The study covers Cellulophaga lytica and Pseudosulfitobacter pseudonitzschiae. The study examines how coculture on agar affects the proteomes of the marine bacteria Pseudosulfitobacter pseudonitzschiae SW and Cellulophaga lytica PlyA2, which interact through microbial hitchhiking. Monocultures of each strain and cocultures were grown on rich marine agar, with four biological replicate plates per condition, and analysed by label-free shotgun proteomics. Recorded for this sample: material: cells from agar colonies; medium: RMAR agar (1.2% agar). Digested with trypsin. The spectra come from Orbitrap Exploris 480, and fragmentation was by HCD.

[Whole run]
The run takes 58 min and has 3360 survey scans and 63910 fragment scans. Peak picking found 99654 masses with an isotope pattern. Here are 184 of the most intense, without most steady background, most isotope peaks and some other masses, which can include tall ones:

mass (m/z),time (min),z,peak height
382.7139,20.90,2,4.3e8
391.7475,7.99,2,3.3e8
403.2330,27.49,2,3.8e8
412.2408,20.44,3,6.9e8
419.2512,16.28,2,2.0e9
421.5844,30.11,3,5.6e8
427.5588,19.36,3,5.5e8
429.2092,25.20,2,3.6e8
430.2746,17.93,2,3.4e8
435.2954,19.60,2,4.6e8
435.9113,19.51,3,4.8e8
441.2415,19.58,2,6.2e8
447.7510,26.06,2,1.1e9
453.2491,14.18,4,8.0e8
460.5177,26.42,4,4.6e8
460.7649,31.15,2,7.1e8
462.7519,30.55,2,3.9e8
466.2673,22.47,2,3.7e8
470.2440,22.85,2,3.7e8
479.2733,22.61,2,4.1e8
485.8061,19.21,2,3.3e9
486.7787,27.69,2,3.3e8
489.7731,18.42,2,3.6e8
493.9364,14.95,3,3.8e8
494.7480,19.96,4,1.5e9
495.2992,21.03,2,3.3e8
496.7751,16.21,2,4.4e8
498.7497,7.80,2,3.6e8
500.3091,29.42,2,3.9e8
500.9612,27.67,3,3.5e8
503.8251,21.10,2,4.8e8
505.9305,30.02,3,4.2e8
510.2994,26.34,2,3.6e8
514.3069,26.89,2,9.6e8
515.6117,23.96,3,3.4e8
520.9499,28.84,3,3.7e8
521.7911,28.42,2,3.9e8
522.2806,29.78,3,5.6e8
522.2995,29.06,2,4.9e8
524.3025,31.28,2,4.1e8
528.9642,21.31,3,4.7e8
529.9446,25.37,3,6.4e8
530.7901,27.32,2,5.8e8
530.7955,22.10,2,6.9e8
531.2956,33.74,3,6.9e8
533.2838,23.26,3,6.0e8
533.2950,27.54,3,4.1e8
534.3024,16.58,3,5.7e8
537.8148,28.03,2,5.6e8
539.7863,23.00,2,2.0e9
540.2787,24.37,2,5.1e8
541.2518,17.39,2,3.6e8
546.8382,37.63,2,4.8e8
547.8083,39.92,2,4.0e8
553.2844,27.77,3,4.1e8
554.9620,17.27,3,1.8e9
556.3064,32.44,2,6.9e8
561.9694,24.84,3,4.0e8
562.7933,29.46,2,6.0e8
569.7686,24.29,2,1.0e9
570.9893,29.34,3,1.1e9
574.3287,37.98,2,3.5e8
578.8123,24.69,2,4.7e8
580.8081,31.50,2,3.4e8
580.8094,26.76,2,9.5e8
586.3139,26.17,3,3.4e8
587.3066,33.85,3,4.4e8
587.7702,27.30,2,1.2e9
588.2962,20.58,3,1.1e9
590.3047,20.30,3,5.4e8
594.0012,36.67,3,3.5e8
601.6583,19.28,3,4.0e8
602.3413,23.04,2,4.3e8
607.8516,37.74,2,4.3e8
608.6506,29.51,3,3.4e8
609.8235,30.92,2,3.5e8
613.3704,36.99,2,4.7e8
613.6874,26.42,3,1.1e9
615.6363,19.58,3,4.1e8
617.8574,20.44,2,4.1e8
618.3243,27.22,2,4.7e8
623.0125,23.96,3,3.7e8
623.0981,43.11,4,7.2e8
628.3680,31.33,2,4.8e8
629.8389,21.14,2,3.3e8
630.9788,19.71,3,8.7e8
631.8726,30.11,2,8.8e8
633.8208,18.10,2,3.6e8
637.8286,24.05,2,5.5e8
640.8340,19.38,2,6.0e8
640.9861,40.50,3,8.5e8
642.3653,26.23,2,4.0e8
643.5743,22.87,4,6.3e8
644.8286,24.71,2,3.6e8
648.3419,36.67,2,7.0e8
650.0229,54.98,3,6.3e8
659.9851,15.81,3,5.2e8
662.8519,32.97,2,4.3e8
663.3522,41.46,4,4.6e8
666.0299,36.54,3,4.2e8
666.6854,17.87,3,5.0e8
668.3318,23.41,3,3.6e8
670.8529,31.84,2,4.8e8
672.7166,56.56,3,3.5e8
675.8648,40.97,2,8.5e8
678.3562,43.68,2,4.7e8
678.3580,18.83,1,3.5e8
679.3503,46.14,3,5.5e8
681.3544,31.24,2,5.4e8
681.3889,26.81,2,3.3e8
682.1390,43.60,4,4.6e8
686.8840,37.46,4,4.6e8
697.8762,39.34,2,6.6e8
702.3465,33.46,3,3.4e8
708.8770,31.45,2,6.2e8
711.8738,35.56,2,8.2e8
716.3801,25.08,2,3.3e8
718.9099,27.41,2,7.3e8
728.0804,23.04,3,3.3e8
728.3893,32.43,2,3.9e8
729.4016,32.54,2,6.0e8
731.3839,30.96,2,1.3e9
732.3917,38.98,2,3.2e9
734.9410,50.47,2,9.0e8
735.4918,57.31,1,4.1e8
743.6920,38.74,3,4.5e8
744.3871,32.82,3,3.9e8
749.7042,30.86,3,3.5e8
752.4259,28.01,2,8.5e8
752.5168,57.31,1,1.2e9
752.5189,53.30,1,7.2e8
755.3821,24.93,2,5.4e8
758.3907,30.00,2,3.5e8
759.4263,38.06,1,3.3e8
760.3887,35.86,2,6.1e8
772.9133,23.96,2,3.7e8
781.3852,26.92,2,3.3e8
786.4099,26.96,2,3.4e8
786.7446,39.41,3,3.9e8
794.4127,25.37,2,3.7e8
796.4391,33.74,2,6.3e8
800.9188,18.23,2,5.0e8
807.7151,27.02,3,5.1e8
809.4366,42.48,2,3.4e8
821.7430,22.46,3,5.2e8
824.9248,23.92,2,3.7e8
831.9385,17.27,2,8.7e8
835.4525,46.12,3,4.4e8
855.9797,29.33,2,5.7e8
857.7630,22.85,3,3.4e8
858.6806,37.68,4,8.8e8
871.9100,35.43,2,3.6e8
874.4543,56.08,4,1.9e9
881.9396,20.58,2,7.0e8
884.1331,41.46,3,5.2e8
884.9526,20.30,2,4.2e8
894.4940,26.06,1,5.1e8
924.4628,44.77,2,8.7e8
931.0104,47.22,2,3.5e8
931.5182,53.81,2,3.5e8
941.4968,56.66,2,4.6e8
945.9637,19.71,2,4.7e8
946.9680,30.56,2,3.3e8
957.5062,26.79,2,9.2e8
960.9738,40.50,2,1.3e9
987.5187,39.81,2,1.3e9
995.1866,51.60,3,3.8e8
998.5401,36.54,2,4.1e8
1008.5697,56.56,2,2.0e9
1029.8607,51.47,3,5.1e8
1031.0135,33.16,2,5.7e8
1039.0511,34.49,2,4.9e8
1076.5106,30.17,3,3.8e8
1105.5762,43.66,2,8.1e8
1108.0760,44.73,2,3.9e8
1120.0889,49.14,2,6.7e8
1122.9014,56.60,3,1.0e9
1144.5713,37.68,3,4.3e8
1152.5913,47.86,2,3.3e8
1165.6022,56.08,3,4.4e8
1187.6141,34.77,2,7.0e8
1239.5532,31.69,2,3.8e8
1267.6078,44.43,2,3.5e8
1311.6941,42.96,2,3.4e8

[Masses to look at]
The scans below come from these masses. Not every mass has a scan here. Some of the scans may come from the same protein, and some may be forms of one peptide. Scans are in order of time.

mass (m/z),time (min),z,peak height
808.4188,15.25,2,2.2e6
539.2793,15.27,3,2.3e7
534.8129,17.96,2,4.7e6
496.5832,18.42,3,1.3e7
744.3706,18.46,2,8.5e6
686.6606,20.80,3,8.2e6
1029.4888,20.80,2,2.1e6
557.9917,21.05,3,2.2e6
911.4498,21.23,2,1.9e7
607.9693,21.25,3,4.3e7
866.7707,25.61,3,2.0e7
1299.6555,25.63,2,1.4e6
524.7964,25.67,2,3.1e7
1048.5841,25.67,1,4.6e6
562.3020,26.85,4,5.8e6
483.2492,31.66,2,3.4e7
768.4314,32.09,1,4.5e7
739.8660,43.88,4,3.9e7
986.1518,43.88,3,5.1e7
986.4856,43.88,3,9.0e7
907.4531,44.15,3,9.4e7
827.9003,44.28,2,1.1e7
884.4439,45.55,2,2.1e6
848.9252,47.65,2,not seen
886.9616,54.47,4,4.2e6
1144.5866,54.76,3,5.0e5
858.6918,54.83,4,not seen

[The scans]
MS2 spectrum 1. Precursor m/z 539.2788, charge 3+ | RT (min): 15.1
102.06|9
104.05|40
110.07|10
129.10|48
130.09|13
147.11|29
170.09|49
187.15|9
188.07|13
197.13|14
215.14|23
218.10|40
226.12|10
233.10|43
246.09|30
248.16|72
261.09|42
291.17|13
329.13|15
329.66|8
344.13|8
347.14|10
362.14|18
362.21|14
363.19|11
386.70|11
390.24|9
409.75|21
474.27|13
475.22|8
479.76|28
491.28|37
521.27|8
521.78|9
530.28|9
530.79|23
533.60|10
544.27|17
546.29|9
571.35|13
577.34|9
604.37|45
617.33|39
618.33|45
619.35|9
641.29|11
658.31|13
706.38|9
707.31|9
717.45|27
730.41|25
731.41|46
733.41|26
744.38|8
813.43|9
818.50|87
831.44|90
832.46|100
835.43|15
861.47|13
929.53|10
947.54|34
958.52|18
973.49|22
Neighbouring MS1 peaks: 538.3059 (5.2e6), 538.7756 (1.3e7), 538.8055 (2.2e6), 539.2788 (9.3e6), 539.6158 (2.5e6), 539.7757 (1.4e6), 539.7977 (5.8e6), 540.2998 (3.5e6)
Fragment ions: 147.11 is y(1) +K; 291.17 is y(3) +GS; 390.24 is y(4) +V; 491.28 is y(5) +T; 604.37 is y(6) +I; 733.41 is y(7) +E; 861.47 is y(8) +Q; 958.52 is y(9) +P; 479.76 is y(9)++; 544.27 is b(4); 658.31 is b(5) +N; 329.66 is b(5)++; 129.10 is y(1)-H2O; 130.09 is y(1)-NH3; 641.29 is b(5)-NH3; 533.60 is p-NH3+++; 102.06 is Imm-E; 104.05 is Imm-M; 110.07 is Imm-H
Candidate sequences:
1. KFMHNPQEITVGSK (prob. 90%)
Protein: RNA helicase (Celly_0324, F0RHQ0)
Looks chimeric with: METLIKDTK/2 at m/z 539.80, with 248.16 is y(2); 261.09 is b(2); 362.14 is b(3); 363.19 is y(3); 475.22 is b(4); 717.45 is y(6); 818.50 is y(7); 947.54 is y(8)

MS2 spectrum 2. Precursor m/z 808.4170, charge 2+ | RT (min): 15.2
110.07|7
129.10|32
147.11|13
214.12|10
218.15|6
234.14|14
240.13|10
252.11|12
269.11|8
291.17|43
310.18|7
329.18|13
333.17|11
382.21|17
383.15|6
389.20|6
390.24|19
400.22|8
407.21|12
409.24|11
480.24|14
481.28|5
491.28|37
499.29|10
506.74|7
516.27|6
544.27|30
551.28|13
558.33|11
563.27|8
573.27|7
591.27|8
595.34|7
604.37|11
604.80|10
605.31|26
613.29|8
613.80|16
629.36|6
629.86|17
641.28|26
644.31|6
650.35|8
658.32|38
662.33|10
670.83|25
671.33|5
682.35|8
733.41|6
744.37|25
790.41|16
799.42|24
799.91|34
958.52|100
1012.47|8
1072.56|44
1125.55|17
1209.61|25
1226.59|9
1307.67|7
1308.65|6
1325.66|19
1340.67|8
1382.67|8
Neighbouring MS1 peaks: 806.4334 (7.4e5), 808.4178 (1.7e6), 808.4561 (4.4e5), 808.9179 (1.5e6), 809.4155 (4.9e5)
Same neutral mass as scan 1, in a different charge state and at about the same time. Shared peaks include scan 1's b(5), y(1), y(3), y(4), y(5), y(6), y(7) and y(9).
Fragment ions: 147.11 is y(1) +K; 234.14 is y(2) +S; 291.17 is y(3) +G; 390.24 is y(4) +V; 491.28 is y(5) +T; 604.37 is y(6) +I; 733.41 is y(7) +E; 958.52 is y(9) +PQ; 1072.56 is y(10) +N; 1209.61 is y(11) +H; 605.31 is y(11)++; 1340.67 is y(12) +M; 670.83 is y(12)++; 744.37 is y(13)++ +F; 407.21 is b(3) +KFM; 544.27 is b(4) +H; 658.32 is b(5) +N; 1012.47 is b(8) +PQE; 506.74 is b(8)++; 1125.55 is b(9) +I; 563.27 is b(9)++; 1226.59 is b(10) +T; 613.80 is b(10)++; 1325.66 is b(11) +V; 1382.67 is b(12) +G; 129.10 is y(1)-H2O; 662.33 is y(12)-NH3++; 389.20 is b(3)-H2O; 641.28 is b(5)-NH3; 604.80 is b(10)-H2O++; 1307.67 is b(11)-H2O; 1308.65 is b(11)-NH3; 799.42 is p-H2O++; 799.91 is p-NH3++; 252.11 is internal HN; 269.11 is internal MH; 383.15 is internal MHN; 110.07 is Imm-H
Candidate sequences:
1. KFMHNPQEITVGSK (prob. 99%)
Protein: RNA helicase (Celly_0324, F0RHQ0)

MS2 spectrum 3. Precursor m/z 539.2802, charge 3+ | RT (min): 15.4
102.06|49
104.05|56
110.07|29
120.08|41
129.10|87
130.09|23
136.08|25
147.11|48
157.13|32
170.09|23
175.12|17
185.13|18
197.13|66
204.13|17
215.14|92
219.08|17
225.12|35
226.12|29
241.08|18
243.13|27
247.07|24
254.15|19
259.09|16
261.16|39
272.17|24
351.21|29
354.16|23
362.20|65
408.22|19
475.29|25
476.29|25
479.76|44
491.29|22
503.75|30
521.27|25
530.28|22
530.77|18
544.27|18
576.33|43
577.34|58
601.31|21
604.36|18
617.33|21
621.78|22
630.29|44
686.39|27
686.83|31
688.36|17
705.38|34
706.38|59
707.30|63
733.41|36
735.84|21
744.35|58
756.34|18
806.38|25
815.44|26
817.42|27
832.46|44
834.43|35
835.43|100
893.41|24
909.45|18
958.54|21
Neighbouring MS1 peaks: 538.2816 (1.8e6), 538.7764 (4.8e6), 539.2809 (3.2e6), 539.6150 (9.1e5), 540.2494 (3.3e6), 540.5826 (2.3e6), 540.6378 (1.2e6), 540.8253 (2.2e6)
Same neutral mass as scan 2, in a different charge state and at about the same time. Shared peaks include scan 2's b(4), y(1), y(5), y(6), y(7) and y(9).
Fragment ions: 147.11 is y(1) +K; 491.29 is y(5); 604.36 is y(6) +I; 733.41 is y(7) +E; 958.54 is y(9) +PQ; 479.76 is y(9)++; 544.27 is b(4); 129.10 is y(1)-H2O; 130.09 is y(1)-NH3; 102.06 is Imm-E; 104.05 is Imm-M; 110.07 is Imm-H; 120.08 is Imm-F
Candidate sequences:
1. KFMHNPQEITVGSK (prob. 90%)
Protein: RNA helicase (Celly_0324, F0RHQ0)
Looks chimeric with: ELEETITNK/2 at m/z 538.78, with 243.13 is b(2); 261.16 is y(2); 362.20 is y(3); 475.29 is y(4); 576.33 is y(5); 705.38 is y(6)

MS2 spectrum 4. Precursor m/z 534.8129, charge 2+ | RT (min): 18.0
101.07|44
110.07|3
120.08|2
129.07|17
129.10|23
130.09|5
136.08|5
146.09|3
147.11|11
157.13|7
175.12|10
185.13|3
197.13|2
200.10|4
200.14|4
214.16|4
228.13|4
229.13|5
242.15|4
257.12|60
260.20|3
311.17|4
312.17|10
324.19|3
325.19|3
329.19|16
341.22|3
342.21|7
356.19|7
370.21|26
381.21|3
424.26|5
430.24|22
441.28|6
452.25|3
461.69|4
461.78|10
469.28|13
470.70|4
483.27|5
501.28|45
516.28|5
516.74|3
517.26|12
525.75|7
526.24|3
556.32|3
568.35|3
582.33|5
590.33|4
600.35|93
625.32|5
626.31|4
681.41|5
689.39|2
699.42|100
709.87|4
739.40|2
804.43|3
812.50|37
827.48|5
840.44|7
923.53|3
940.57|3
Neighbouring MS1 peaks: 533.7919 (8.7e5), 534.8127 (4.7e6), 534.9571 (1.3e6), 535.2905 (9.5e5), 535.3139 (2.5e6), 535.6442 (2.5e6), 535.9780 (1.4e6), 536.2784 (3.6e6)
Fragment ions: 175.12 is y(1) +R; 329.19 is y(3) +PG; 430.24 is y(4) +T; 501.28 is y(5) +A; 600.35 is y(6) +V; 699.42 is y(7) +V; 812.50 is y(8) +I; 940.57 is y(9) +Q; 129.07 is b(2) +GA; 257.12 is b(3) +Q; 370.21 is b(4) +I; 469.28 is b(5) +V; 568.35 is b(6) +V; 312.17 is y(3)-NH3; 483.27 is y(5)-H2O; 681.41 is y(7)-H2O; 923.53 is y(9)-NH3; 461.78 is y(9)-H2O++; 452.25 is b(5)-NH3; 101.07 is a(2); 229.13 is a(3); 342.21 is a(4); 441.28 is a(5); 200.10 is internal AQ; 214.16 is internal QI-CO; 242.15 is internal QI; 341.22 is internal QIV
Candidate sequences:
1. GAQIVVATPGR (prob. 99%)
Protein: RNA helicase (Celly_0324, F0RHQ0)

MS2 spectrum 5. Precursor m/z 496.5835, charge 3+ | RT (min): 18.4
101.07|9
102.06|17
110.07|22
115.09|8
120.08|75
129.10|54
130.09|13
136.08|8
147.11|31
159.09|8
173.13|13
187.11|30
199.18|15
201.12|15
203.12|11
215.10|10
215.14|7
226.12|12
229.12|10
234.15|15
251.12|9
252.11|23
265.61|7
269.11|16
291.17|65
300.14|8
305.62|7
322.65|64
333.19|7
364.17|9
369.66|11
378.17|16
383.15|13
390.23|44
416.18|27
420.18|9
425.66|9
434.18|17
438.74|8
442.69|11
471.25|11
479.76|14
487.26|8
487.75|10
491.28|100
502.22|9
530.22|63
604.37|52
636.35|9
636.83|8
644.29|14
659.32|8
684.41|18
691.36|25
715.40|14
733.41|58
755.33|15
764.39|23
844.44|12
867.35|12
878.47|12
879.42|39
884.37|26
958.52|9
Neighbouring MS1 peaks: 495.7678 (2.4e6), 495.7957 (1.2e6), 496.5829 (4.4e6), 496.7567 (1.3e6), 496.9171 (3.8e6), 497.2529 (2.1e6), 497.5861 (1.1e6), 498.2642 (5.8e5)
Relative to scan 1, the neutral mass is about 128.09 Da lighter. Shared peaks include scan 1's y(1), y(3), y(4), y(5), y(6), y(7), y(9) and y(9)++. Shifted by that mass, divided by the ion's charge: that scan's b(4) to 416.18 (b(3) here), b(5) to 530.22 (b(4) here), b(5)++ to 265.61 (b(4)++ here).
Fragment ions: 147.11 is y(1) +K; 234.15 is y(2) +S; 291.17 is y(3) +G; 390.23 is y(4) +V; 491.28 is y(5) +T; 604.37 is y(6) +I; 733.41 is y(7) +E; 958.52 is y(9) +PQ; 479.76 is y(9)++; 416.18 is b(3) +FMH; 530.22 is b(4) +N; 265.61 is b(4)++; 755.33 is b(6) +PQ; 378.17 is b(6)++; 884.37 is b(7) +E; 442.69 is b(7)++; 129.10 is y(1)-H2O; 130.09 is y(1)-NH3; 187.11 is y(4)-NH3++; 715.40 is y(7)-H2O; 844.44 is y(8)-NH3; 471.25 is y(9)-NH3++; 305.62 is b(5)-NH3++; 369.66 is b(6)-NH3++; 867.35 is b(7)-NH3; 434.18 is b(7)-NH3++; 251.12 is a(2); 173.13 is internal TV-CO; 201.12 is internal TV; 215.14 is internal IT; 226.12 is internal PQ; 252.11 is internal HN; 269.11 is internal MH; 383.15 is internal MHN; 101.07 is Imm-Q; 102.06 is Imm-E; 110.07 is Imm-H; 120.08 is Imm-F
Candidate sequences:
1. FMHNPQEITVGSK (prob. 99%)
Protein: RNA helicase (Celly_0324, F0RHQ0)

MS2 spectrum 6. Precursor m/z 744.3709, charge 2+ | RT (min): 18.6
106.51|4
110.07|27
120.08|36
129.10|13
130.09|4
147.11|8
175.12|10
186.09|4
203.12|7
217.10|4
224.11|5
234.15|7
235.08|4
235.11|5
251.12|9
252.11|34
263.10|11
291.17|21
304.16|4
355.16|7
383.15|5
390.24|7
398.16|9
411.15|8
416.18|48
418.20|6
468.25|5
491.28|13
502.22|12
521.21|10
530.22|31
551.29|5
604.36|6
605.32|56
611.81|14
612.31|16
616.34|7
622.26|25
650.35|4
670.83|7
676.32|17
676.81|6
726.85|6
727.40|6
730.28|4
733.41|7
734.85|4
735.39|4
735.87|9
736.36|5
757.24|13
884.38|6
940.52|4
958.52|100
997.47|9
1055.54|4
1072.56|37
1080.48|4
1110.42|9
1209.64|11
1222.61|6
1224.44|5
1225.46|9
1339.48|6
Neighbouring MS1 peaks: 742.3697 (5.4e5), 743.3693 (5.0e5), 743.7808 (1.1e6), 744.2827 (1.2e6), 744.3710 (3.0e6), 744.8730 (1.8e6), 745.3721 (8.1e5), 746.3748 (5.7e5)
Same neutral mass as scan 5, at another charge and at about the same time. Recurring here: that scan's y(1), y(2), y(3), y(4), y(5), y(6), y(7) and y(9).
Fragment ions: 147.11 is y(1) +K; 234.15 is y(2) +S; 291.17 is y(3) +G; 390.24 is y(4) +V; 491.28 is y(5) +T; 604.36 is y(6) +I; 733.41 is y(7) +E; 958.52 is y(9) +PQ; 1072.56 is y(10) +N; 1209.64 is y(11) +H; 605.32 is y(11)++; 670.83 is y(12)++ +M; 416.18 is b(3) +FMH; 530.22 is b(4) +N; 884.38 is b(7) +PQE; 129.10 is y(1)-H2O; 130.09 is y(1)-NH3; 940.52 is y(9)-H2O; 1055.54 is y(10)-NH3; 398.16 is b(3)-H2O; 1080.48 is b(9)-H2O; 251.12 is a(2); 502.22 is a(4); 224.11 is internal HN-CO; 252.11 is internal HN; 355.16 is internal PQE; 383.15 is internal MHN; 468.25 is internal PQEI; 110.07 is Imm-H; 120.08 is Imm-F
Candidate sequences:
1. FMHNPQEITVGSK (prob. 99%)
Protein: RNA helicase (Celly_0324, F0RHQ0)

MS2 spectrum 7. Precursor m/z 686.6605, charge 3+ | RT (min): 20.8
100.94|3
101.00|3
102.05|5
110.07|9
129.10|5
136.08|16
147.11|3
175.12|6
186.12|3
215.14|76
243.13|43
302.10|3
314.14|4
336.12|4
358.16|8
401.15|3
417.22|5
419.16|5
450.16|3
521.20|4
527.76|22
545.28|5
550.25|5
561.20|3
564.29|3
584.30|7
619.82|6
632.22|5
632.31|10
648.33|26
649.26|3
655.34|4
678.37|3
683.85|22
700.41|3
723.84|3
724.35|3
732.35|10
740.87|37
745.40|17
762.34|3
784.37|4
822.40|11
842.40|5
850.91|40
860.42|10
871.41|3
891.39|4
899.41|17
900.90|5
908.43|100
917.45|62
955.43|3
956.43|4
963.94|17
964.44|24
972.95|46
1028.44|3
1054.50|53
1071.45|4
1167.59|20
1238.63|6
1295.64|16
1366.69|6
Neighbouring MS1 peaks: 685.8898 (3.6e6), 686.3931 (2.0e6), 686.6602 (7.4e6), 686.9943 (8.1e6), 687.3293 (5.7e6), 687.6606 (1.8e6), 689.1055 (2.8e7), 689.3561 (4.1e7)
Fragment ions: 175.12 is y(1) +R; 417.22 is y(3) +NQ; 545.28 is y(4) +Q; 632.31 is y(5) +S; 860.42 is y(7) +DL; 917.45 is y(8) +G; 1054.50 is y(9) +H; 527.76 is y(9)++; 1167.59 is y(10) +L; 584.30 is y(10)++; 1238.63 is y(11) +A; 619.82 is y(11)++; 1295.64 is y(12) +G; 648.33 is y(12)++; 1366.69 is y(13) +A; 683.85 is y(13)++; 740.87 is y(14)++ +N; 822.40 is y(15)++ +Y; 850.91 is y(16)++ +G; 908.43 is y(17)++ +D; 972.95 is y(18)++ +E; 243.13 is b(2) +IE; 358.16 is b(3) +D; 891.39 is b(9); 732.35 is y(14)-NH3++; 899.41 is y(17)-H2O++; 963.94 is y(18)-H2O++; 964.44 is y(18)-NH3++; 215.14 is a(2); 302.10 is internal EDG; 336.12 is internal DGY; 450.16 is internal DGYN; 102.05 is Imm-E; 110.07 is Imm-H; 136.08 is Imm-Y
Candidate sequences:
1. IEDGYNAGALHGDLSQNQR (prob. 99%)
Protein: RNA helicase (Celly_0324, F0RHQ0)

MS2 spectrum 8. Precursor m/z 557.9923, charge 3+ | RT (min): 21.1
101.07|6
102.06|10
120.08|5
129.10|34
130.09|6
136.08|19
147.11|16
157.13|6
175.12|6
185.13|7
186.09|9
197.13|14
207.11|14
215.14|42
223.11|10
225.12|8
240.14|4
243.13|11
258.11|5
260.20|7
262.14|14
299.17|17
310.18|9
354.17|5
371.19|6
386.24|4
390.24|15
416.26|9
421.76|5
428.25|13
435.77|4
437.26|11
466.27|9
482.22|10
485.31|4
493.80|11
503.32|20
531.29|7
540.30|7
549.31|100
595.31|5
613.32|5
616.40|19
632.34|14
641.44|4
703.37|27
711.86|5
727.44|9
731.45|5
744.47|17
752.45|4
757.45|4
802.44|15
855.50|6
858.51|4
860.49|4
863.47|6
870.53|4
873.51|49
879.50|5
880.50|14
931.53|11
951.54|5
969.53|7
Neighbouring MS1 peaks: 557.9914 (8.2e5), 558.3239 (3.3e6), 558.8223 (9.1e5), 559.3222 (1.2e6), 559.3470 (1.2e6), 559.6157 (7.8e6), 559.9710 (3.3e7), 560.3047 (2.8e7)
Fragment ions: 175.12 is y(1) +R; 416.26 is y(4) +VAA; 531.29 is y(5) +D; 632.34 is y(6) +T; 703.37 is y(7) +A; 802.44 is y(8) +V; 129.10 is b(2)++ +KK; 757.45 is b(6); 870.53 is b(7) +L; 435.77 is b(7)++; 485.31 is b(8)++ +V; 101.07 is Imm-Q
Candidate sequences:
1. KKQIQMLVATDVAAR (prob. 99%)
Protein: RNA helicase (Celly_0324, F0RHQ0)

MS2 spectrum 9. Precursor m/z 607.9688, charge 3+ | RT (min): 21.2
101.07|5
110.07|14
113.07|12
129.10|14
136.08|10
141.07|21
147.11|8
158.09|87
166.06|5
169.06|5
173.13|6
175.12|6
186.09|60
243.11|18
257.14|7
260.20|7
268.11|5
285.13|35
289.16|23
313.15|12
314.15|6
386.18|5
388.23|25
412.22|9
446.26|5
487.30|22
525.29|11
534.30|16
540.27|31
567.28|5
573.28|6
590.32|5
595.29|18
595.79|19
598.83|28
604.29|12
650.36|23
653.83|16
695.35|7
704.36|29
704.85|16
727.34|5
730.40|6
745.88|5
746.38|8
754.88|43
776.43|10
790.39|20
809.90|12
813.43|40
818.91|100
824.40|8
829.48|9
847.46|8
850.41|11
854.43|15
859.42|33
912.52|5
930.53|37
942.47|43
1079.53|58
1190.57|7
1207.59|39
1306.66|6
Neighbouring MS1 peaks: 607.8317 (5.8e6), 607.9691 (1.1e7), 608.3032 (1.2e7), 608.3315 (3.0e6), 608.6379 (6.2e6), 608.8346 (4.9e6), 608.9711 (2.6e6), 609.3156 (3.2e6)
Fragment ions: 175.12 is y(1) +R; 289.16 is y(3) +GG; 388.23 is y(4) +V; 487.30 is y(5) +V; 650.36 is y(6) +Y; 813.43 is y(7) +Y; 942.47 is y(8) +E; 1079.53 is y(9) +H; 540.27 is y(9)++; 1207.59 is y(10) +Q; 604.29 is y(10)++; 1306.66 is y(11) +V; 653.83 is y(11)++; 704.36 is y(12)++ +T; 754.88 is y(13)++ +T; 790.39 is y(14)++ +A; 818.91 is y(15)++ +G; 854.43 is y(16)++ +A; 186.09 is b(2) +NA; 243.11 is b(3) +G; 314.15 is b(4) +A; 824.40 is b(16)++; 1190.57 is y(10)-NH3; 595.29 is y(10)-H2O++; 595.79 is y(10)-NH3++; 695.35 is y(12)-H2O++; 745.88 is y(13)-H2O++; 809.90 is y(15)-H2O++; 169.06 is b(2)-NH3; 158.09 is a(2); 101.07 is Imm-Q; 110.07 is Imm-H; 136.08 is Imm-Y; 746.38 is y(13)-H2O++ isotope
Candidate sequences:
1. NAGATTVQHEYYVVGGR (prob. 99%)
Protein: RNA helicase (Celly_0324, F0RHQ0)
Looks chimeric with: FHTVNGIGEIK/2 at m/z 607.83, with 147.11 is y(1); 260.20 is y(2); 285.13 is b(2); 386.18 is b(3); 446.26 is y(4); 829.48 is y(8); 930.53 is y(9)

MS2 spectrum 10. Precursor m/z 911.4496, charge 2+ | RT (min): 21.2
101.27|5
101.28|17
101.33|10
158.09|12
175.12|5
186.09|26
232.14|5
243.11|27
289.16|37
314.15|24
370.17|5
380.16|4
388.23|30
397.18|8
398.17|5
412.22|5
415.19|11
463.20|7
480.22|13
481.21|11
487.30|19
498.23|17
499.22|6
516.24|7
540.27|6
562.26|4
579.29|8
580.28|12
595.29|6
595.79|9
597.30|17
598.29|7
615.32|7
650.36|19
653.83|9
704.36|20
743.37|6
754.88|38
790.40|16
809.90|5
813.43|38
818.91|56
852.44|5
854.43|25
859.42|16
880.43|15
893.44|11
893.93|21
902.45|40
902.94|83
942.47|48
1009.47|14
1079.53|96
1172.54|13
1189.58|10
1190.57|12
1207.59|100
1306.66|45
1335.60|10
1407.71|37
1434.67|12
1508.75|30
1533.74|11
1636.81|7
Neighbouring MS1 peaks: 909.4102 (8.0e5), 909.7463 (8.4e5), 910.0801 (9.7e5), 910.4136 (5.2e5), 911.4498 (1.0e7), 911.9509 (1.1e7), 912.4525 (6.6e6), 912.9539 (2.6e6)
Same neutral mass as scan 9, in a different charge state and at about the same time. Recurring here: that scan's y(10), y(11), y(11)++, y(12)++, y(13)++, y(14)++, y(15)++ and y(16)++.
Fragment ions: 175.12 is y(1) +R; 232.14 is y(2) +G; 289.16 is y(3) +G; 388.23 is y(4) +V; 487.30 is y(5) +V; 650.36 is y(6) +Y; 813.43 is y(7) +Y; 942.47 is y(8) +E; 1079.53 is y(9) +H; 540.27 is y(9)++; 1207.59 is y(10) +Q; 1306.66 is y(11) +V; 653.83 is y(11)++; 1407.71 is y(12) +T; 704.36 is y(12)++; 1508.75 is y(13) +T; 754.88 is y(13)++; 790.40 is y(14)++ +A; 1636.81 is y(15) +G; 818.91 is y(15)++; 854.43 is y(16)++ +A; 186.09 is b(2) +NA; 243.11 is b(3) +G; 314.15 is b(4) +A; 415.19 is b(5) +T; 516.24 is b(6) +T; 615.32 is b(7) +V; 743.37 is b(8) +Q; 880.43 is b(9) +H; 1009.47 is b(10) +E; 1172.54 is b(11) +Y; 1335.60 is b(12) +Y; 1434.67 is b(13) +V; 1533.74 is b(14) +V; 1189.58 is y(10)-H2O; 1190.57 is y(10)-NH3; 595.29 is y(10)-H2O++; 595.79 is y(10)-NH3++; 809.90 is y(15)-H2O++; 397.18 is b(5)-H2O; 398.17 is b(5)-NH3; 498.23 is b(6)-H2O; 597.30 is b(7)-H2O; 158.09 is a(2); 852.44 is a(9); 902.45 is p-H2O++; 902.94 is p-NH3++
Candidate sequences:
1. NAGATTVQHEYYVVGGR (prob. 99%)
Protein: RNA helicase (Celly_0324, F0RHQ0)

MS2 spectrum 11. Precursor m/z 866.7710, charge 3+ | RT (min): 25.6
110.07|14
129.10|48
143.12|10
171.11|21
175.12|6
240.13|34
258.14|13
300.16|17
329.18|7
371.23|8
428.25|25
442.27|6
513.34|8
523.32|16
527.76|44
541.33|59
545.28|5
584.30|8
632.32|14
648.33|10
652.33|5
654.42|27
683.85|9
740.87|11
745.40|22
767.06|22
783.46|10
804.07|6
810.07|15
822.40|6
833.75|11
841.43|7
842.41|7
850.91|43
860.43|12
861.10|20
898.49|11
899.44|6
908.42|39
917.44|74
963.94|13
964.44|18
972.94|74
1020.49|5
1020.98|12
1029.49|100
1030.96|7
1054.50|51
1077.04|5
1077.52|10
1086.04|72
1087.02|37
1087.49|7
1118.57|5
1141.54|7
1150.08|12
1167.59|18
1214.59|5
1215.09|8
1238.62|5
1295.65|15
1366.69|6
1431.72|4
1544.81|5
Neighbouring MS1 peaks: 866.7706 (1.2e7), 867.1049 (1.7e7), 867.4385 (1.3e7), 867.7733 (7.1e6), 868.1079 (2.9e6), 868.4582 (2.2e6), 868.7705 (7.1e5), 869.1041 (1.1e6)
Compared with scan 7, this peptide measures about 540.33 Da heavier. Recurring here: that scan's y(12)++, y(13), y(13)++, y(14)++, y(15)++, y(16)++, y(17)++ and y(18)++. Moved by the same mass: that scan's b(2) to 783.46 (b(7) here), b(3) to 898.49 (b(8) here), b(9) to 1431.72 (b(14) here).
Fragment ions: 175.12 is y(1) +R; 545.28 is y(4) +QNQ; 745.40 is y(6) +LS; 860.43 is y(7) +D; 917.44 is y(8) +G; 1054.50 is y(9) +H; 527.76 is y(9)++; 1167.59 is y(10) +L; 584.30 is y(10)++; 1238.62 is y(11) +A; 1295.65 is y(12) +G; 648.33 is y(12)++; 1366.69 is y(13) +A; 683.85 is y(13)++; 740.87 is y(14)++ +N; 822.40 is y(15)++ +Y; 850.91 is y(16)++ +G; 908.42 is y(17)++ +D; 972.94 is y(18)++ +E; 1029.49 is y(19)++ +I; 1086.04 is y(20)++ +L; 1150.08 is y(21)++ +K; 767.06 is y(21)+++; 1214.59 is y(22)++ +E; 833.75 is y(23)+++ +A; 171.11 is b(2) +VA; 300.16 is b(3) +E; 428.25 is b(4) +K; 541.33 is b(5) +L; 654.42 is b(6) +I; 783.46 is b(7) +E; 898.49 is b(8) +D; 1118.57 is b(10) +GY; 652.33 is b(12)++ +NA; 1431.72 is b(14) +GA; 1544.81 is b(15) +L; 841.43 is b(16)++ +H; 842.41 is y(7)-H2O; 899.44 is y(8)-H2O; 963.94 is y(18)-H2O++; 964.44 is y(18)-NH3++; 1020.49 is y(19)-H2O++; 1020.98 is y(19)-NH3++; 1077.52 is y(20)-NH3++; 523.32 is b(5)-H2O; 143.12 is a(2); 513.34 is a(5); 861.10 is p-NH3+++; 240.13 is internal EK-H2O; 258.14 is internal EK; 329.18 is internal AEK; 371.23 is internal EKL; 442.27 is internal AEKL; 110.07 is Imm-H; 1215.09 is y(22)++ isotope
Candidate sequences:
1. VAEKLIEDGYNAGALHGDLSQNQR (prob. 99%)
Protein: RNA helicase (Celly_0324, F0RHQ0)

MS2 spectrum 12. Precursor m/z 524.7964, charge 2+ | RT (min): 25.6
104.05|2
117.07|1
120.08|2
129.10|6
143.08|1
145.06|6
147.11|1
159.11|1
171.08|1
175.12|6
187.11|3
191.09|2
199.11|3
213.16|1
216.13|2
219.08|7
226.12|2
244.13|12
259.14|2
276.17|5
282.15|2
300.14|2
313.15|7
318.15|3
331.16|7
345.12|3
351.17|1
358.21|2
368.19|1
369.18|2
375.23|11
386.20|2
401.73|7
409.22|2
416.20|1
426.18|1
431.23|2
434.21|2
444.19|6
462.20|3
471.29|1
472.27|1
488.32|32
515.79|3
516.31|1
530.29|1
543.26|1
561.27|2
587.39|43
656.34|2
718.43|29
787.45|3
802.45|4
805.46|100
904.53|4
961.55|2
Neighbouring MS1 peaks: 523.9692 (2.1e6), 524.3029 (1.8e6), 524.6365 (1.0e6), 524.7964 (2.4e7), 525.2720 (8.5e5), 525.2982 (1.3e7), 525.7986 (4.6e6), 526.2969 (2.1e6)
Fragment ions: 175.12 is y(1) +R; 276.17 is y(2) +T; 375.23 is y(3) +V; 488.32 is y(4) +I; 587.39 is y(5) +V; 718.43 is y(6) +M; 805.46 is y(7) +S; 904.53 is y(8) +V; 961.55 is y(9) +G; 145.06 is b(2) +SG; 244.13 is b(3) +V; 331.16 is b(4) +S; 462.20 is b(5) +M; 561.27 is b(6) +V; 259.14 is y(2)-NH3; 358.21 is y(3)-NH3; 471.29 is y(4)-NH3; 787.45 is y(7)-H2O; 472.27 is y(9)-H2O++; 226.12 is b(3)-H2O; 313.15 is b(4)-H2O; 444.19 is b(5)-H2O; 543.26 is b(6)-H2O; 656.34 is b(7)-H2O; 117.07 is a(2); 216.13 is a(3); 434.21 is a(5); 515.79 is p-H2O++; 159.11 is internal VS-CO; 187.11 is internal VS; 191.09 is internal SM-CO; 213.16 is internal VI; 219.08 is internal SM; 300.14 is internal VSM-H2O; 318.15 is internal VSM; 431.23 is internal SMVI; 104.05 is Imm-M
Candidate sequences:
1. SGVSMVIVTR (prob. 99%)
Protein: RNA helicase (Celly_0324, F0RHQ0)

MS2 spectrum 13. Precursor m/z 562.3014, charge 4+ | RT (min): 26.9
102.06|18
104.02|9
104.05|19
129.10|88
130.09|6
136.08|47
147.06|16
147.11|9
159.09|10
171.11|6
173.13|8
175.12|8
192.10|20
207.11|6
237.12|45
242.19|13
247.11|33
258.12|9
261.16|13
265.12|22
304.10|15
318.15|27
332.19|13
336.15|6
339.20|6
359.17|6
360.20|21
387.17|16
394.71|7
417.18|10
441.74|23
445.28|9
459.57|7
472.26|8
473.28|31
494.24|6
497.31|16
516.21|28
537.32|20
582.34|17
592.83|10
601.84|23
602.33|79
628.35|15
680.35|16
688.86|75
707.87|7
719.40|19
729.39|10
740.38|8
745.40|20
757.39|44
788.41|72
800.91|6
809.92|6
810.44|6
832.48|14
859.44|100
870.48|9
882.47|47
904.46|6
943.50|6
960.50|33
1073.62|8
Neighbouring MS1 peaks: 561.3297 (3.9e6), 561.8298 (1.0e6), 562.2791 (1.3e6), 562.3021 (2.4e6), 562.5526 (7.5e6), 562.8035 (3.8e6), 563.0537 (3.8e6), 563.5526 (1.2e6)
Fragment ions: 147.11 is y(1) +K; 261.16 is y(2) +N; 332.19 is y(3) +A; 445.28 is y(4) +L; 582.34 is y(5) +H; 719.40 is y(6) +H; 360.20 is y(6)++; 832.48 is y(7) +L; 1073.62 is y(9) +IQ; 537.32 is y(9)++; 601.84 is y(10)++ +E; 688.86 is y(11)++ +C[+71.0371]; 459.57 is y(11)+++; 745.40 is y(12)++ +I; 809.92 is y(13)++ +E; 242.19 is b(2) +KI; 497.31 is b(5) +PTG; 628.35 is b(6) +M; 757.39 is b(7) +E; 870.48 is b(8) +I; 129.10 is y(1)-H2O; 130.09 is y(1)-NH3; 472.26 is y(8)-NH3++; 592.83 is y(10)-H2O++; 680.35 is y(11)-NH3++; 800.91 is y(13)-H2O++; 729.39 is a(7); 387.17 is internal PTGM; 417.18 is internal EIC[+71.0371]; 516.21 is internal PTGME; 102.06 is Imm-E; 104.05 is Imm-M
Candidate sequences:
1. KIPTGMEIC[+71.0371]EIQLHHLANK (prob. 90%)
Protein: RNA helicase (Celly_0324, F0RHQ0)

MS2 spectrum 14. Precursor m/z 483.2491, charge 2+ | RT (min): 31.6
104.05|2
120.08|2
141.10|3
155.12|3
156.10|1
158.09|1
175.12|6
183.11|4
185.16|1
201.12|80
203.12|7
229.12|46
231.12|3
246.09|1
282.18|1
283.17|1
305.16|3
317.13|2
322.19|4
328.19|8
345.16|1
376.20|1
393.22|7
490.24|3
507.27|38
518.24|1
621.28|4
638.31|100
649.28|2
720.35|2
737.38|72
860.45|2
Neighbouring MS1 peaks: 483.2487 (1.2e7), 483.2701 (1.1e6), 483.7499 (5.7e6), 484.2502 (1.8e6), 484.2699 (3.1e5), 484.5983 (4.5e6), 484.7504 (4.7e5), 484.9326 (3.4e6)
Fragment ions: 175.12 is y(1) +R; 322.19 is y(2) +F; 393.22 is y(3) +A; 507.27 is y(4) +N; 638.31 is y(5) +M; 737.38 is y(6) +V; 229.12 is b(2) +DL; 328.19 is b(3) +V; 158.09 is y(1)-NH3; 305.16 is y(2)-NH3; 376.20 is y(3)-NH3; 490.24 is y(4)-NH3; 621.28 is y(5)-NH3; 720.35 is y(6)-NH3; 201.12 is a(2); 203.12 is internal VM-CO; 231.12 is internal VM; 246.09 is internal MN; 317.13 is internal MNA; 345.16 is internal VMN; 104.05 is Imm-M; 120.08 is Imm-F
Candidate sequences:
1. DLVMNAFR (prob. 99%)
Protein: RNA helicase (Celly_0324, F0RHQ0)

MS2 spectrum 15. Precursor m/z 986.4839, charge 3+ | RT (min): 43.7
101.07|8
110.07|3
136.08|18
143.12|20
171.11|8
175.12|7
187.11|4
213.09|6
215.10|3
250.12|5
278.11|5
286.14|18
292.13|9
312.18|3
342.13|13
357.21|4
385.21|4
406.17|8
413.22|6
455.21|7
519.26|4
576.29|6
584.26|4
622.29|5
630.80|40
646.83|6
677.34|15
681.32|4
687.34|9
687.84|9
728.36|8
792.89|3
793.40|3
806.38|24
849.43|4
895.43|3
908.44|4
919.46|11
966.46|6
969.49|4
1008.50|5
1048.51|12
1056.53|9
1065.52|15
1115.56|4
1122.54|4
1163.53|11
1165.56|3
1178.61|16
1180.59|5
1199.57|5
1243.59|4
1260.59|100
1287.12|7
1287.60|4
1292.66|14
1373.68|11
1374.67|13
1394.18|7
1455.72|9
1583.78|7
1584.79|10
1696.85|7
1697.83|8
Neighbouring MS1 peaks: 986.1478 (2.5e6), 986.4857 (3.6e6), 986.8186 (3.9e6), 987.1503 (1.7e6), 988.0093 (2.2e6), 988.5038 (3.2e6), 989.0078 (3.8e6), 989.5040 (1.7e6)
Fragment ions: 175.12 is y(1) +R; 312.18 is y(2) +H; 413.22 is y(3) +T; 576.29 is y(4) +Y; 677.34 is y(5) +T; 806.38 is y(6) +E; 919.46 is y(7) +I; 1048.51 is y(8) +E; 1163.53 is y(9) +D; 1260.59 is y(10) +P; 630.80 is y(10)++; 1373.68 is y(11) +L; 687.34 is y(11)++; 171.11 is b(2) +GI; 286.14 is b(3) +D; 385.21 is b(4) +V; 966.46 is b(9); 1065.52 is b(10) +V; 1178.61 is b(11) +I; 1292.66 is b(12) +N; 646.83 is b(12)++; 1455.72 is b(13) +Y; 728.36 is b(13)++; 1583.78 is b(14) +Q; 1696.85 is b(15) +L; 622.29 is y(10)-NH3++; 143.12 is a(2); 357.21 is a(4); 187.11 is internal DV-CO; 213.09 is internal PD; 215.10 is internal DV; 250.12 is internal NY-CO; 278.11 is internal NY; 292.13 is internal YQ; 342.13 is internal PDE; 406.17 is internal NYQ; 455.21 is internal LPDE; 519.26 is internal INYQ; 584.26 is internal PDEIE; 101.07 is Imm-Q; 110.07 is Imm-H; 136.08 is Imm-Y; 687.84 is y(11)++ isotope; 1374.67 is y(11) isotope; 1584.79 is b(14) isotope
Candidate sequences:
1. GIDVDDITHVINYQLPDEIETYTHR picked at isotope +1 (prob. 60%)
2. GIDVDDITHVINYQ[+0.9840]LPDEIETYTHR (prob. 30%)
The 1 Da shift has two readings: isotope or deamidation.
Protein: RNA helicase (Celly_0324, F0RHQ0)

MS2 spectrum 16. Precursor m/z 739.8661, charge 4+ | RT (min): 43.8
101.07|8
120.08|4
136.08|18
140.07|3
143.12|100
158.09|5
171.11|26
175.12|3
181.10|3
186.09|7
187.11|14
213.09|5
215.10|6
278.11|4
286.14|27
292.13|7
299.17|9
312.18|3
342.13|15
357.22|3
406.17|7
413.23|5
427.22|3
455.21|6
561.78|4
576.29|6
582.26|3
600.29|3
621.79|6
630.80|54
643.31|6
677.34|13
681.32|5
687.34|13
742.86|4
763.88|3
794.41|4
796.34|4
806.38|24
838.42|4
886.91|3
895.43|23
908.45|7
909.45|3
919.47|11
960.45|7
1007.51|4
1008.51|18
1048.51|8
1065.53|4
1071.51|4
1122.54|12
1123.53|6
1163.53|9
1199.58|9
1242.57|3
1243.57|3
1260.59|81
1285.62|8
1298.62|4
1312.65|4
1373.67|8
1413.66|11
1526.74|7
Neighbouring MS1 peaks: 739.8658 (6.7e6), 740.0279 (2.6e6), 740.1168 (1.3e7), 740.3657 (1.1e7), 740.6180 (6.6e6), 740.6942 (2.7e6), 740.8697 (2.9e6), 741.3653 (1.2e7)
Fragment ions: 175.12 is y(1) +R; 312.18 is y(2) +H; 413.23 is y(3) +T; 576.29 is y(4) +Y; 677.34 is y(5) +T; 806.38 is y(6) +E; 919.47 is y(7) +I; 1048.51 is y(8) +E; 1163.53 is y(9) +D; 1260.59 is y(10) +P; 630.80 is y(10)++; 1373.67 is y(11) +L; 687.34 is y(11)++; 171.11 is b(2) +GI; 286.14 is b(3) +D; 1065.53 is b(10); 158.09 is y(1)-NH3; 1242.57 is y(10)-H2O; 621.79 is y(10)-H2O++; 143.12 is a(2); 187.11 is internal DV-CO; 213.09 is internal PD; 215.10 is internal DV; 278.11 is internal NY; 292.13 is internal YQ; 342.13 is internal PDE; 406.17 is internal NYQ; 455.21 is internal LPDE; 101.07 is Imm-Q; 136.08 is Imm-Y; 1243.57 is y(10)-H2O isotope
Candidate sequences:
1. GIDVDDITHVINYQLPDEIETYTHR (prob. 99%)
Protein: RNA helicase (Celly_0324, F0RHQ0)

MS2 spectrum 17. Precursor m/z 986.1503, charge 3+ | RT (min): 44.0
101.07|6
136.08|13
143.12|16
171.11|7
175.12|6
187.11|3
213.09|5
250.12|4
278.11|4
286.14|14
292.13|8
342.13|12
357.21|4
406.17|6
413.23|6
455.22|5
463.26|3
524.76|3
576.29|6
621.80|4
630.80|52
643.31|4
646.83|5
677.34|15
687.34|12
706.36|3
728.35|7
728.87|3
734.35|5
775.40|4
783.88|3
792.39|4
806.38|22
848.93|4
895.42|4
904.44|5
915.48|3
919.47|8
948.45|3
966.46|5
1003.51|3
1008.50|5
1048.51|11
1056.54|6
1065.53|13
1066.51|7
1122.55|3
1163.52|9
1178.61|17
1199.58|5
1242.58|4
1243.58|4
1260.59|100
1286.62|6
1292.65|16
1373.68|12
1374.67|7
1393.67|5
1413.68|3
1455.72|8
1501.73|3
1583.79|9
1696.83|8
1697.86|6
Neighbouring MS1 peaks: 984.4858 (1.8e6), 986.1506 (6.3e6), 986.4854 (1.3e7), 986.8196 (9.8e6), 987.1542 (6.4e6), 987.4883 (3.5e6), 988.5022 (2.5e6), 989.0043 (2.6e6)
The same neutral mass as scan 16, at another charge and at about the same time. Recurring here: scan 16's y(6), y(7), y(8), y(9), y(10), y(10)++, y(11) and y(11)++.
Fragment ions: 175.12 is y(1) +R; 413.23 is y(3) +TH; 576.29 is y(4) +Y; 677.34 is y(5) +T; 806.38 is y(6) +E; 919.47 is y(7) +I; 1048.51 is y(8) +E; 524.76 is y(8)++; 1163.52 is y(9) +D; 1260.59 is y(10) +P; 630.80 is y(10)++; 1373.68 is y(11) +L; 687.34 is y(11)++; 1501.73 is y(12) +Q; 1286.62 is y(21)++; 1393.67 is y(23)++ +DV; 171.11 is b(2) +GI; 286.14 is b(3) +D; 728.35 is b(7); 966.46 is b(9) +TH; 1065.53 is b(10) +V; 1178.61 is b(11) +I; 1292.65 is b(12) +N; 646.83 is b(12)++; 1455.72 is b(13) +Y; 1583.79 is b(14) +Q; 792.39 is b(14)++; 1696.83 is b(15) +L; 848.93 is b(15)++; 1242.58 is y(10)-H2O; 1243.58 is y(10)-NH3; 621.80 is y(10)-H2O++; 948.45 is b(9)-H2O; 783.88 is b(14)-NH3++; 143.12 is a(2); 213.09 is internal PD; 250.12 is internal NY-CO; 278.11 is internal NY; 292.13 is internal YQ; 342.13 is internal PDE; 406.17 is internal NYQ; 455.22 is internal LPDE; 101.07 is Imm-Q; 136.08 is Imm-Y
Candidate sequences:
1. GIDVDDITHVINYQLPDEIETYTHR (prob. 99%)
Protein: RNA helicase (Celly_0324, F0RHQ0)

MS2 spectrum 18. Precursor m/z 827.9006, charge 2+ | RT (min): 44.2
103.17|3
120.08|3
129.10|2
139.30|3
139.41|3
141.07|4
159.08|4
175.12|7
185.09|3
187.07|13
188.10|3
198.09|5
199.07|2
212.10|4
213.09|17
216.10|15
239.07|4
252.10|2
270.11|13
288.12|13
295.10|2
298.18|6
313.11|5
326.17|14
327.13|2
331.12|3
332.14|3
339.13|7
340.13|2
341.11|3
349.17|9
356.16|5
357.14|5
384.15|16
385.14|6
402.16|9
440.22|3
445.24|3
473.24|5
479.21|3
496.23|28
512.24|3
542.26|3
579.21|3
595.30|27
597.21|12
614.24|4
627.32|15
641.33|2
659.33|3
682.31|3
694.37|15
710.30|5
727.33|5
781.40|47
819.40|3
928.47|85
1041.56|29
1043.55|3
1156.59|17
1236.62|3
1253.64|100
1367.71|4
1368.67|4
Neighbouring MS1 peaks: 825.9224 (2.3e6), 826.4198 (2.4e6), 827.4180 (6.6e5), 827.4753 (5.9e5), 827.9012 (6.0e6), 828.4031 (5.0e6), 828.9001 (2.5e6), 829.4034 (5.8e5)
Fragment ions: 175.12 is y(1) +R; 349.17 is y(2) +C[+71.0371]; 496.23 is y(3) +F; 595.30 is y(4) +V; 694.37 is y(5) +V; 781.40 is y(6) +S; 928.47 is y(7) +F; 1041.56 is y(8) +I; 1156.59 is y(9) +D; 1253.64 is y(10) +P; 627.32 is y(10)++; 187.07 is b(2) +AD; 288.12 is b(3) +T; 402.16 is b(4) +N; 614.24 is b(6) +PD; 727.33 is b(7) +I; 332.14 is y(2)-NH3; 479.21 is y(3)-NH3; 1236.62 is y(10)-NH3; 270.11 is b(3)-H2O; 384.15 is b(4)-H2O; 385.14 is b(4)-NH3; 597.21 is b(6)-NH3; 710.30 is b(7)-NH3; 159.08 is a(2); 185.09 is internal PD-CO; 188.10 is internal TN-CO; 198.09 is internal TN-H2O; 212.10 is internal NP; 213.09 is internal PD; 216.10 is internal TN; 313.11 is internal DTN-H2O; 326.17 is internal PDI; 327.13 is internal NPD; 331.12 is internal DTN; 440.22 is internal NPDI; 473.24 is internal PDIF; 120.08 is Imm-F
Candidate sequences:
1. ADTNPDIFSVVFC[+71.0371]R (prob. 90%)
Protein: RNA helicase (Celly_0324, F0RHQ0)

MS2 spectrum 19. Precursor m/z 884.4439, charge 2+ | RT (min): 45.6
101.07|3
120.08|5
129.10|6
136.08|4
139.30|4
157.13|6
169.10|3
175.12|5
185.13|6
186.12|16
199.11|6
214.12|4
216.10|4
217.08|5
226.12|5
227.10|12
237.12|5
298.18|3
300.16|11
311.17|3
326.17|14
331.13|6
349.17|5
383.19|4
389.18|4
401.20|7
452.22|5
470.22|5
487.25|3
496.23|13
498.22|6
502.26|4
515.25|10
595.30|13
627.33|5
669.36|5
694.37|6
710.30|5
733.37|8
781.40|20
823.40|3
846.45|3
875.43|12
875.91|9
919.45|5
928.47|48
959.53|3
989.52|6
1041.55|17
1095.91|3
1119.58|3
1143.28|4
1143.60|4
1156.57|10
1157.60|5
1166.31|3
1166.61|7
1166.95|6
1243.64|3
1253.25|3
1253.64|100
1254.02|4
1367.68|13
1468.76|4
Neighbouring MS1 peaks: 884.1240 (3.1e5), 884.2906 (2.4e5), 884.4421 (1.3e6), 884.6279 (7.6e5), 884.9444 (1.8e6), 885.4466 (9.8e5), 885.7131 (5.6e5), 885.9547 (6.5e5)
Compared with scan 18, the neutral mass is about 113.09 Da heavier. Shared peaks include that scan's y(4), y(5), y(6), y(7), y(8), y(9), y(10) and y(10)++. Shifted by that mass: that scan's b(2) to 300.16 (b(3) here), b(3) to 401.20 (b(4) here), b(4) to 515.25 (b(5) here).
Fragment ions: 175.12 is y(1) +R; 349.17 is y(2) +C[+71.0371]; 496.23 is y(3) +F; 595.30 is y(4) +V; 694.37 is y(5) +V; 781.40 is y(6) +S; 928.47 is y(7) +F; 1041.55 is y(8) +I; 1156.57 is y(9) +D; 1253.64 is y(10) +P; 627.33 is y(10)++; 1367.68 is y(11) +N; 185.13 is b(2) +LA; 300.16 is b(3) +D; 401.20 is b(4) +T; 515.25 is b(5) +N; 383.19 is b(4)-H2O; 498.22 is b(5)-NH3; 710.30 is b(7)-NH3; 157.13 is a(2); 487.25 is a(5); 875.43 is p-H2O++; 216.10 is internal TN; 217.08 is internal DT; 326.17 is internal PDI; 331.13 is internal DTN; 120.08 is Imm-F
Candidate sequences:
1. LADTNPDIFSVVFC[+71.0371]R (prob. 90%)
Protein: RNA helicase (Celly_0324, F0RHQ0)

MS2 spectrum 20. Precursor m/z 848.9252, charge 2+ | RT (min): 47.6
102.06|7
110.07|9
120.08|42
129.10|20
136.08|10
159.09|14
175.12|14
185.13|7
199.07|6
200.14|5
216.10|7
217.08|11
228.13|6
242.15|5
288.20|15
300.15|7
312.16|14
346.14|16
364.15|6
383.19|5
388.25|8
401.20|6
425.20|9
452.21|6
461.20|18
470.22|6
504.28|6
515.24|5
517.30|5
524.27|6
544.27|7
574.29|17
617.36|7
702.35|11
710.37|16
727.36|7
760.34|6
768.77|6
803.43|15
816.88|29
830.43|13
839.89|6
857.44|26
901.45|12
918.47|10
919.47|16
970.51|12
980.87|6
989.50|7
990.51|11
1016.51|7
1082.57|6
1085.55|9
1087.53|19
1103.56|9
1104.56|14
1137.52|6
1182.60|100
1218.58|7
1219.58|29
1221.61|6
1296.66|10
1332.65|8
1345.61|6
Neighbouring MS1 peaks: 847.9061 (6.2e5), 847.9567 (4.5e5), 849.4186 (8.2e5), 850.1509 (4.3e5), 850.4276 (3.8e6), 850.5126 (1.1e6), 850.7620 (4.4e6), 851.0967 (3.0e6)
Relative to scan 19, the neutral mass is about 71.04 Da lighter. The peaks in common include that scan's b(2), b(3), b(4), b(5) and y(1). Shifted by that mass: that scan's y(3) to 425.20, y(4) to 524.27, y(6) to 710.37, y(7) to 857.44, y(8) to 970.51.
Fragment ions: 175.12 is y(1) +R; 425.20 is y(3) +FC; 524.27 is y(4) +V; 710.37 is y(6) +SV; 857.44 is y(7) +F; 970.51 is y(8) +I; 1085.55 is y(9) +D; 1182.60 is y(10) +P; 1296.66 is y(11) +N; 185.13 is b(2) +LA; 300.15 is b(3) +D; 401.20 is b(4) +T; 515.24 is b(5) +N; 383.19 is b(4)-H2O; 120.08 is Imm-F
Candidate sequences:
1. LADTNPDIFSVVFCR (prob. 90%)
Protein: RNA helicase (Celly_0324, F0RHQ0)

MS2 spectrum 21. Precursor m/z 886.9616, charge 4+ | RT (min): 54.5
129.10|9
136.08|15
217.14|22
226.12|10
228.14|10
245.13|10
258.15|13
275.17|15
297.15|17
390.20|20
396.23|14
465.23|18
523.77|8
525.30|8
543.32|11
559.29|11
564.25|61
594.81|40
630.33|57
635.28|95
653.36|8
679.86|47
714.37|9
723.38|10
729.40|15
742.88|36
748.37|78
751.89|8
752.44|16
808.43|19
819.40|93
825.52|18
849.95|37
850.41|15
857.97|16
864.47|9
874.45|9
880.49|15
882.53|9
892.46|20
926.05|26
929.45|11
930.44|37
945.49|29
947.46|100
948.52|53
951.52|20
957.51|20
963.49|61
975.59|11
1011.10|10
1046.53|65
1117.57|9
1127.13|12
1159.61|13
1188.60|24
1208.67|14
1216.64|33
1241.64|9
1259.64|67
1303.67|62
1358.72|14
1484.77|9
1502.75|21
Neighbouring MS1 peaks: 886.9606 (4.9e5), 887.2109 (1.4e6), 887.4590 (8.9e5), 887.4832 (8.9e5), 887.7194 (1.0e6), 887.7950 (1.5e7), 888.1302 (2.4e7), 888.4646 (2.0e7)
Fragment ions: 864.47 is y(15)++; 948.52 is y(17)++ +PA; 929.45 is b(8); 465.23 is b(8)++; 129.10 is y(1)-H2O; 1241.64 is y(11)-NH3; 136.08 is Imm-Y
Candidate sequences:
1. IKDTEINDEVESYLPAINEILEGVDKEDLIK (prob. 30%)
Protein: RNA helicase (Celly_0324, F0RHQ0), if the peptide is right

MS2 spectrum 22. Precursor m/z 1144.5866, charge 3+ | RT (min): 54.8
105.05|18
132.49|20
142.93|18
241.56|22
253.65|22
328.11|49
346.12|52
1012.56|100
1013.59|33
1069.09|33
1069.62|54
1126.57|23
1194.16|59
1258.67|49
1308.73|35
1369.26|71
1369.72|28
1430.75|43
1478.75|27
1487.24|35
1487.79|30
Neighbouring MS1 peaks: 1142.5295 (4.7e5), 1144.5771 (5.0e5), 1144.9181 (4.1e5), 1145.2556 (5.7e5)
Fragment ions: 1012.56 is y(18)++; 1069.09 is y(19)++ +L; 1194.16 is y(21)++ +SY; 1258.67 is y(22)++ +E; 1487.24 is y(26)++; 346.12 is b(3) +DTE; 1069.62 is y(9)-H2O; 1478.75 is y(26)-NH3++; 328.11 is b(3)-H2O
Candidate sequences:
1. DTEINDEVESYLPAINEILEGVDKEDLIKK (prob. 60%)
Protein: RNA helicase (Celly_0324, F0RHQ0), if the peptide is right

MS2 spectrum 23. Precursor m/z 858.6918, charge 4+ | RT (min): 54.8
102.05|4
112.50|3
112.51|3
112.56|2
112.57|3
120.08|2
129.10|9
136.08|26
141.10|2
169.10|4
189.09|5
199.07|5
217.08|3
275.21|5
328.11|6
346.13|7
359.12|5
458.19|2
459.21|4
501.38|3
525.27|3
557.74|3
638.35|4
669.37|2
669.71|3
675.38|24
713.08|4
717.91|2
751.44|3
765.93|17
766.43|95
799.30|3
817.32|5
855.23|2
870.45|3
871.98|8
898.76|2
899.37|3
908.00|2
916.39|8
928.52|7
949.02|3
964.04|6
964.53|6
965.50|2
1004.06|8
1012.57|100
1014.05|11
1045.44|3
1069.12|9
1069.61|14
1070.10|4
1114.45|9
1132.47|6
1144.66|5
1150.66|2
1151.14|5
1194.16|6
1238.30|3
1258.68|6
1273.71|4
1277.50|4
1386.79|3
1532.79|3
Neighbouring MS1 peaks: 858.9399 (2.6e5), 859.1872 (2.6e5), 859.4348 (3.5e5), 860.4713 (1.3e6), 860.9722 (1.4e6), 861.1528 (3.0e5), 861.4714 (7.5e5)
Fragment ions: 275.21 is y(2) +KK; 501.38 is y(4) +LI; 1144.66 is y(10); 1273.71 is y(11) +E; 1386.79 is y(12) +L; 871.98 is y(15)++ +NEI; 928.52 is y(16)++ +I; 964.04 is y(17)++ +A; 1012.57 is y(18)++ +P; 675.38 is y(18)+++; 1069.12 is y(19)++ +L; 713.08 is y(19)+++; 1150.66 is y(20)++ +Y; 1194.16 is y(21)++ +S; 1258.68 is y(22)++ +E; 217.08 is b(2) +DT; 346.13 is b(3) +E; 459.21 is b(4) +I; 817.32 is b(7) +NDE; 916.39 is b(8) +V; 1045.44 is b(9) +E; 1132.47 is b(10) +S; 129.10 is y(1)-H2O; 1004.06 is y(18)-NH3++; 199.07 is b(2)-H2O; 328.11 is b(3)-H2O; 899.37 is b(8)-NH3; 1114.45 is b(10)-H2O; 189.09 is a(2); 141.10 is internal PA-CO; 169.10 is internal PA; 359.12 is internal NDE; 458.19 is internal NDEV; 525.27 is internal PAINE; 638.35 is internal PAINEI; 102.05 is Imm-E; 136.08 is Imm-Y
Candidate sequences:
1. DTEINDEVESYLPAINEILEGVDKEDLIKK (prob. 99%)
Protein: RNA helicase (Celly_0324, F0RHQ0)

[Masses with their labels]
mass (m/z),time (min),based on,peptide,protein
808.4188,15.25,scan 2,KFMHNPQEITVGSK,RNA helicase (F0RHQ0)
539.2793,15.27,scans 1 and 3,KFMHNPQEITVGSK,RNA helicase (F0RHQ0)
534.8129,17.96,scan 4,GAQIVVATPGR,RNA helicase (F0RHQ0)
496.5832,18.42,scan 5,FMHNPQEITVGSK,RNA helicase (F0RHQ0)
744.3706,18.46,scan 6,FMHNPQEITVGSK,RNA helicase (F0RHQ0)
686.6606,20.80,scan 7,IEDGYNAGALHGDLSQNQR,RNA helicase (F0RHQ0)
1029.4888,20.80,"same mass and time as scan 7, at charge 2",IEDGYNAGALHGDLSQNQR,RNA helicase (F0RHQ0)
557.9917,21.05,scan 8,KKQIQMLVATDVAAR,RNA helicase (F0RHQ0)
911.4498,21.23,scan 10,NAGATTVQHEYYVVGGR,RNA helicase (F0RHQ0)
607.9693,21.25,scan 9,NAGATTVQHEYYVVGGR,RNA helicase (F0RHQ0)
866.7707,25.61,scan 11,VAEKLIEDGYNAGALHGDLSQNQR,RNA helicase (F0RHQ0)
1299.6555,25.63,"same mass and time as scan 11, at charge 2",VAEKLIEDGYNAGALHGDLSQNQR,RNA helicase (F0RHQ0)
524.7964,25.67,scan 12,SGVSMVIVTR,RNA helicase (F0RHQ0)
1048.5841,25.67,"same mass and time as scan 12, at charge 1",SGVSMVIVTR,RNA helicase (F0RHQ0)
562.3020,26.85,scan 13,KIPTGMEIC[+71.0371]EIQLHHLANK,RNA helicase (F0RHQ0)
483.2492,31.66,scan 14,DLVMNAFR,RNA helicase (F0RHQ0)
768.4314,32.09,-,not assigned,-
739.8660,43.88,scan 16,GIDVDDITHVINYQLPDEIETYTHR,RNA helicase (F0RHQ0)
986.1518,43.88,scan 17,GIDVDDITHVINYQLPDEIETYTHR,RNA helicase (F0RHQ0)
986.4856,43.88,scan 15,GIDVDDITHVINYQLPDEIETYTHR picked at isotope +1 (uncertain),RNA helicase (F0RHQ0)
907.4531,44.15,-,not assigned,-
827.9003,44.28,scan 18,ADTNPDIFSVVFC[+71.0371]R,RNA helicase (F0RHQ0)
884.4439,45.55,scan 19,LADTNPDIFSVVFC[+71.0371]R,RNA helicase (F0RHQ0)
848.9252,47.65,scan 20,LADTNPDIFSVVFCR,RNA helicase (F0RHQ0)
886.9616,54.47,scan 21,IKDTEINDEVESYLPAINEILEGVDKEDLIK (only a guess),"RNA helicase (F0RHQ0), if the peptide is right"
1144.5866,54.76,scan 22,DTEINDEVESYLPAINEILEGVDKEDLIKK (uncertain),"RNA helicase (F0RHQ0), if the peptide is right"
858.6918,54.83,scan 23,DTEINDEVESYLPAINEILEGVDKEDLIKK,RNA helicase (F0RHQ0)

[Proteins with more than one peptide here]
- Scans 1, 2, 3, 4, 5, 6, 7, 8, 9, 10, 11, 12, 13, 14, 15, 16, 17, 18, 19, 20 and 23: 14 peptides of RNA helicase (Celly_0324, F0RHQ0). These scans cover residues 122-132, 197-227, 236-250, 258-329, 339-348, 369-387 and 390-419 of its 602 residues. Scans 21 and 22 may belong here too.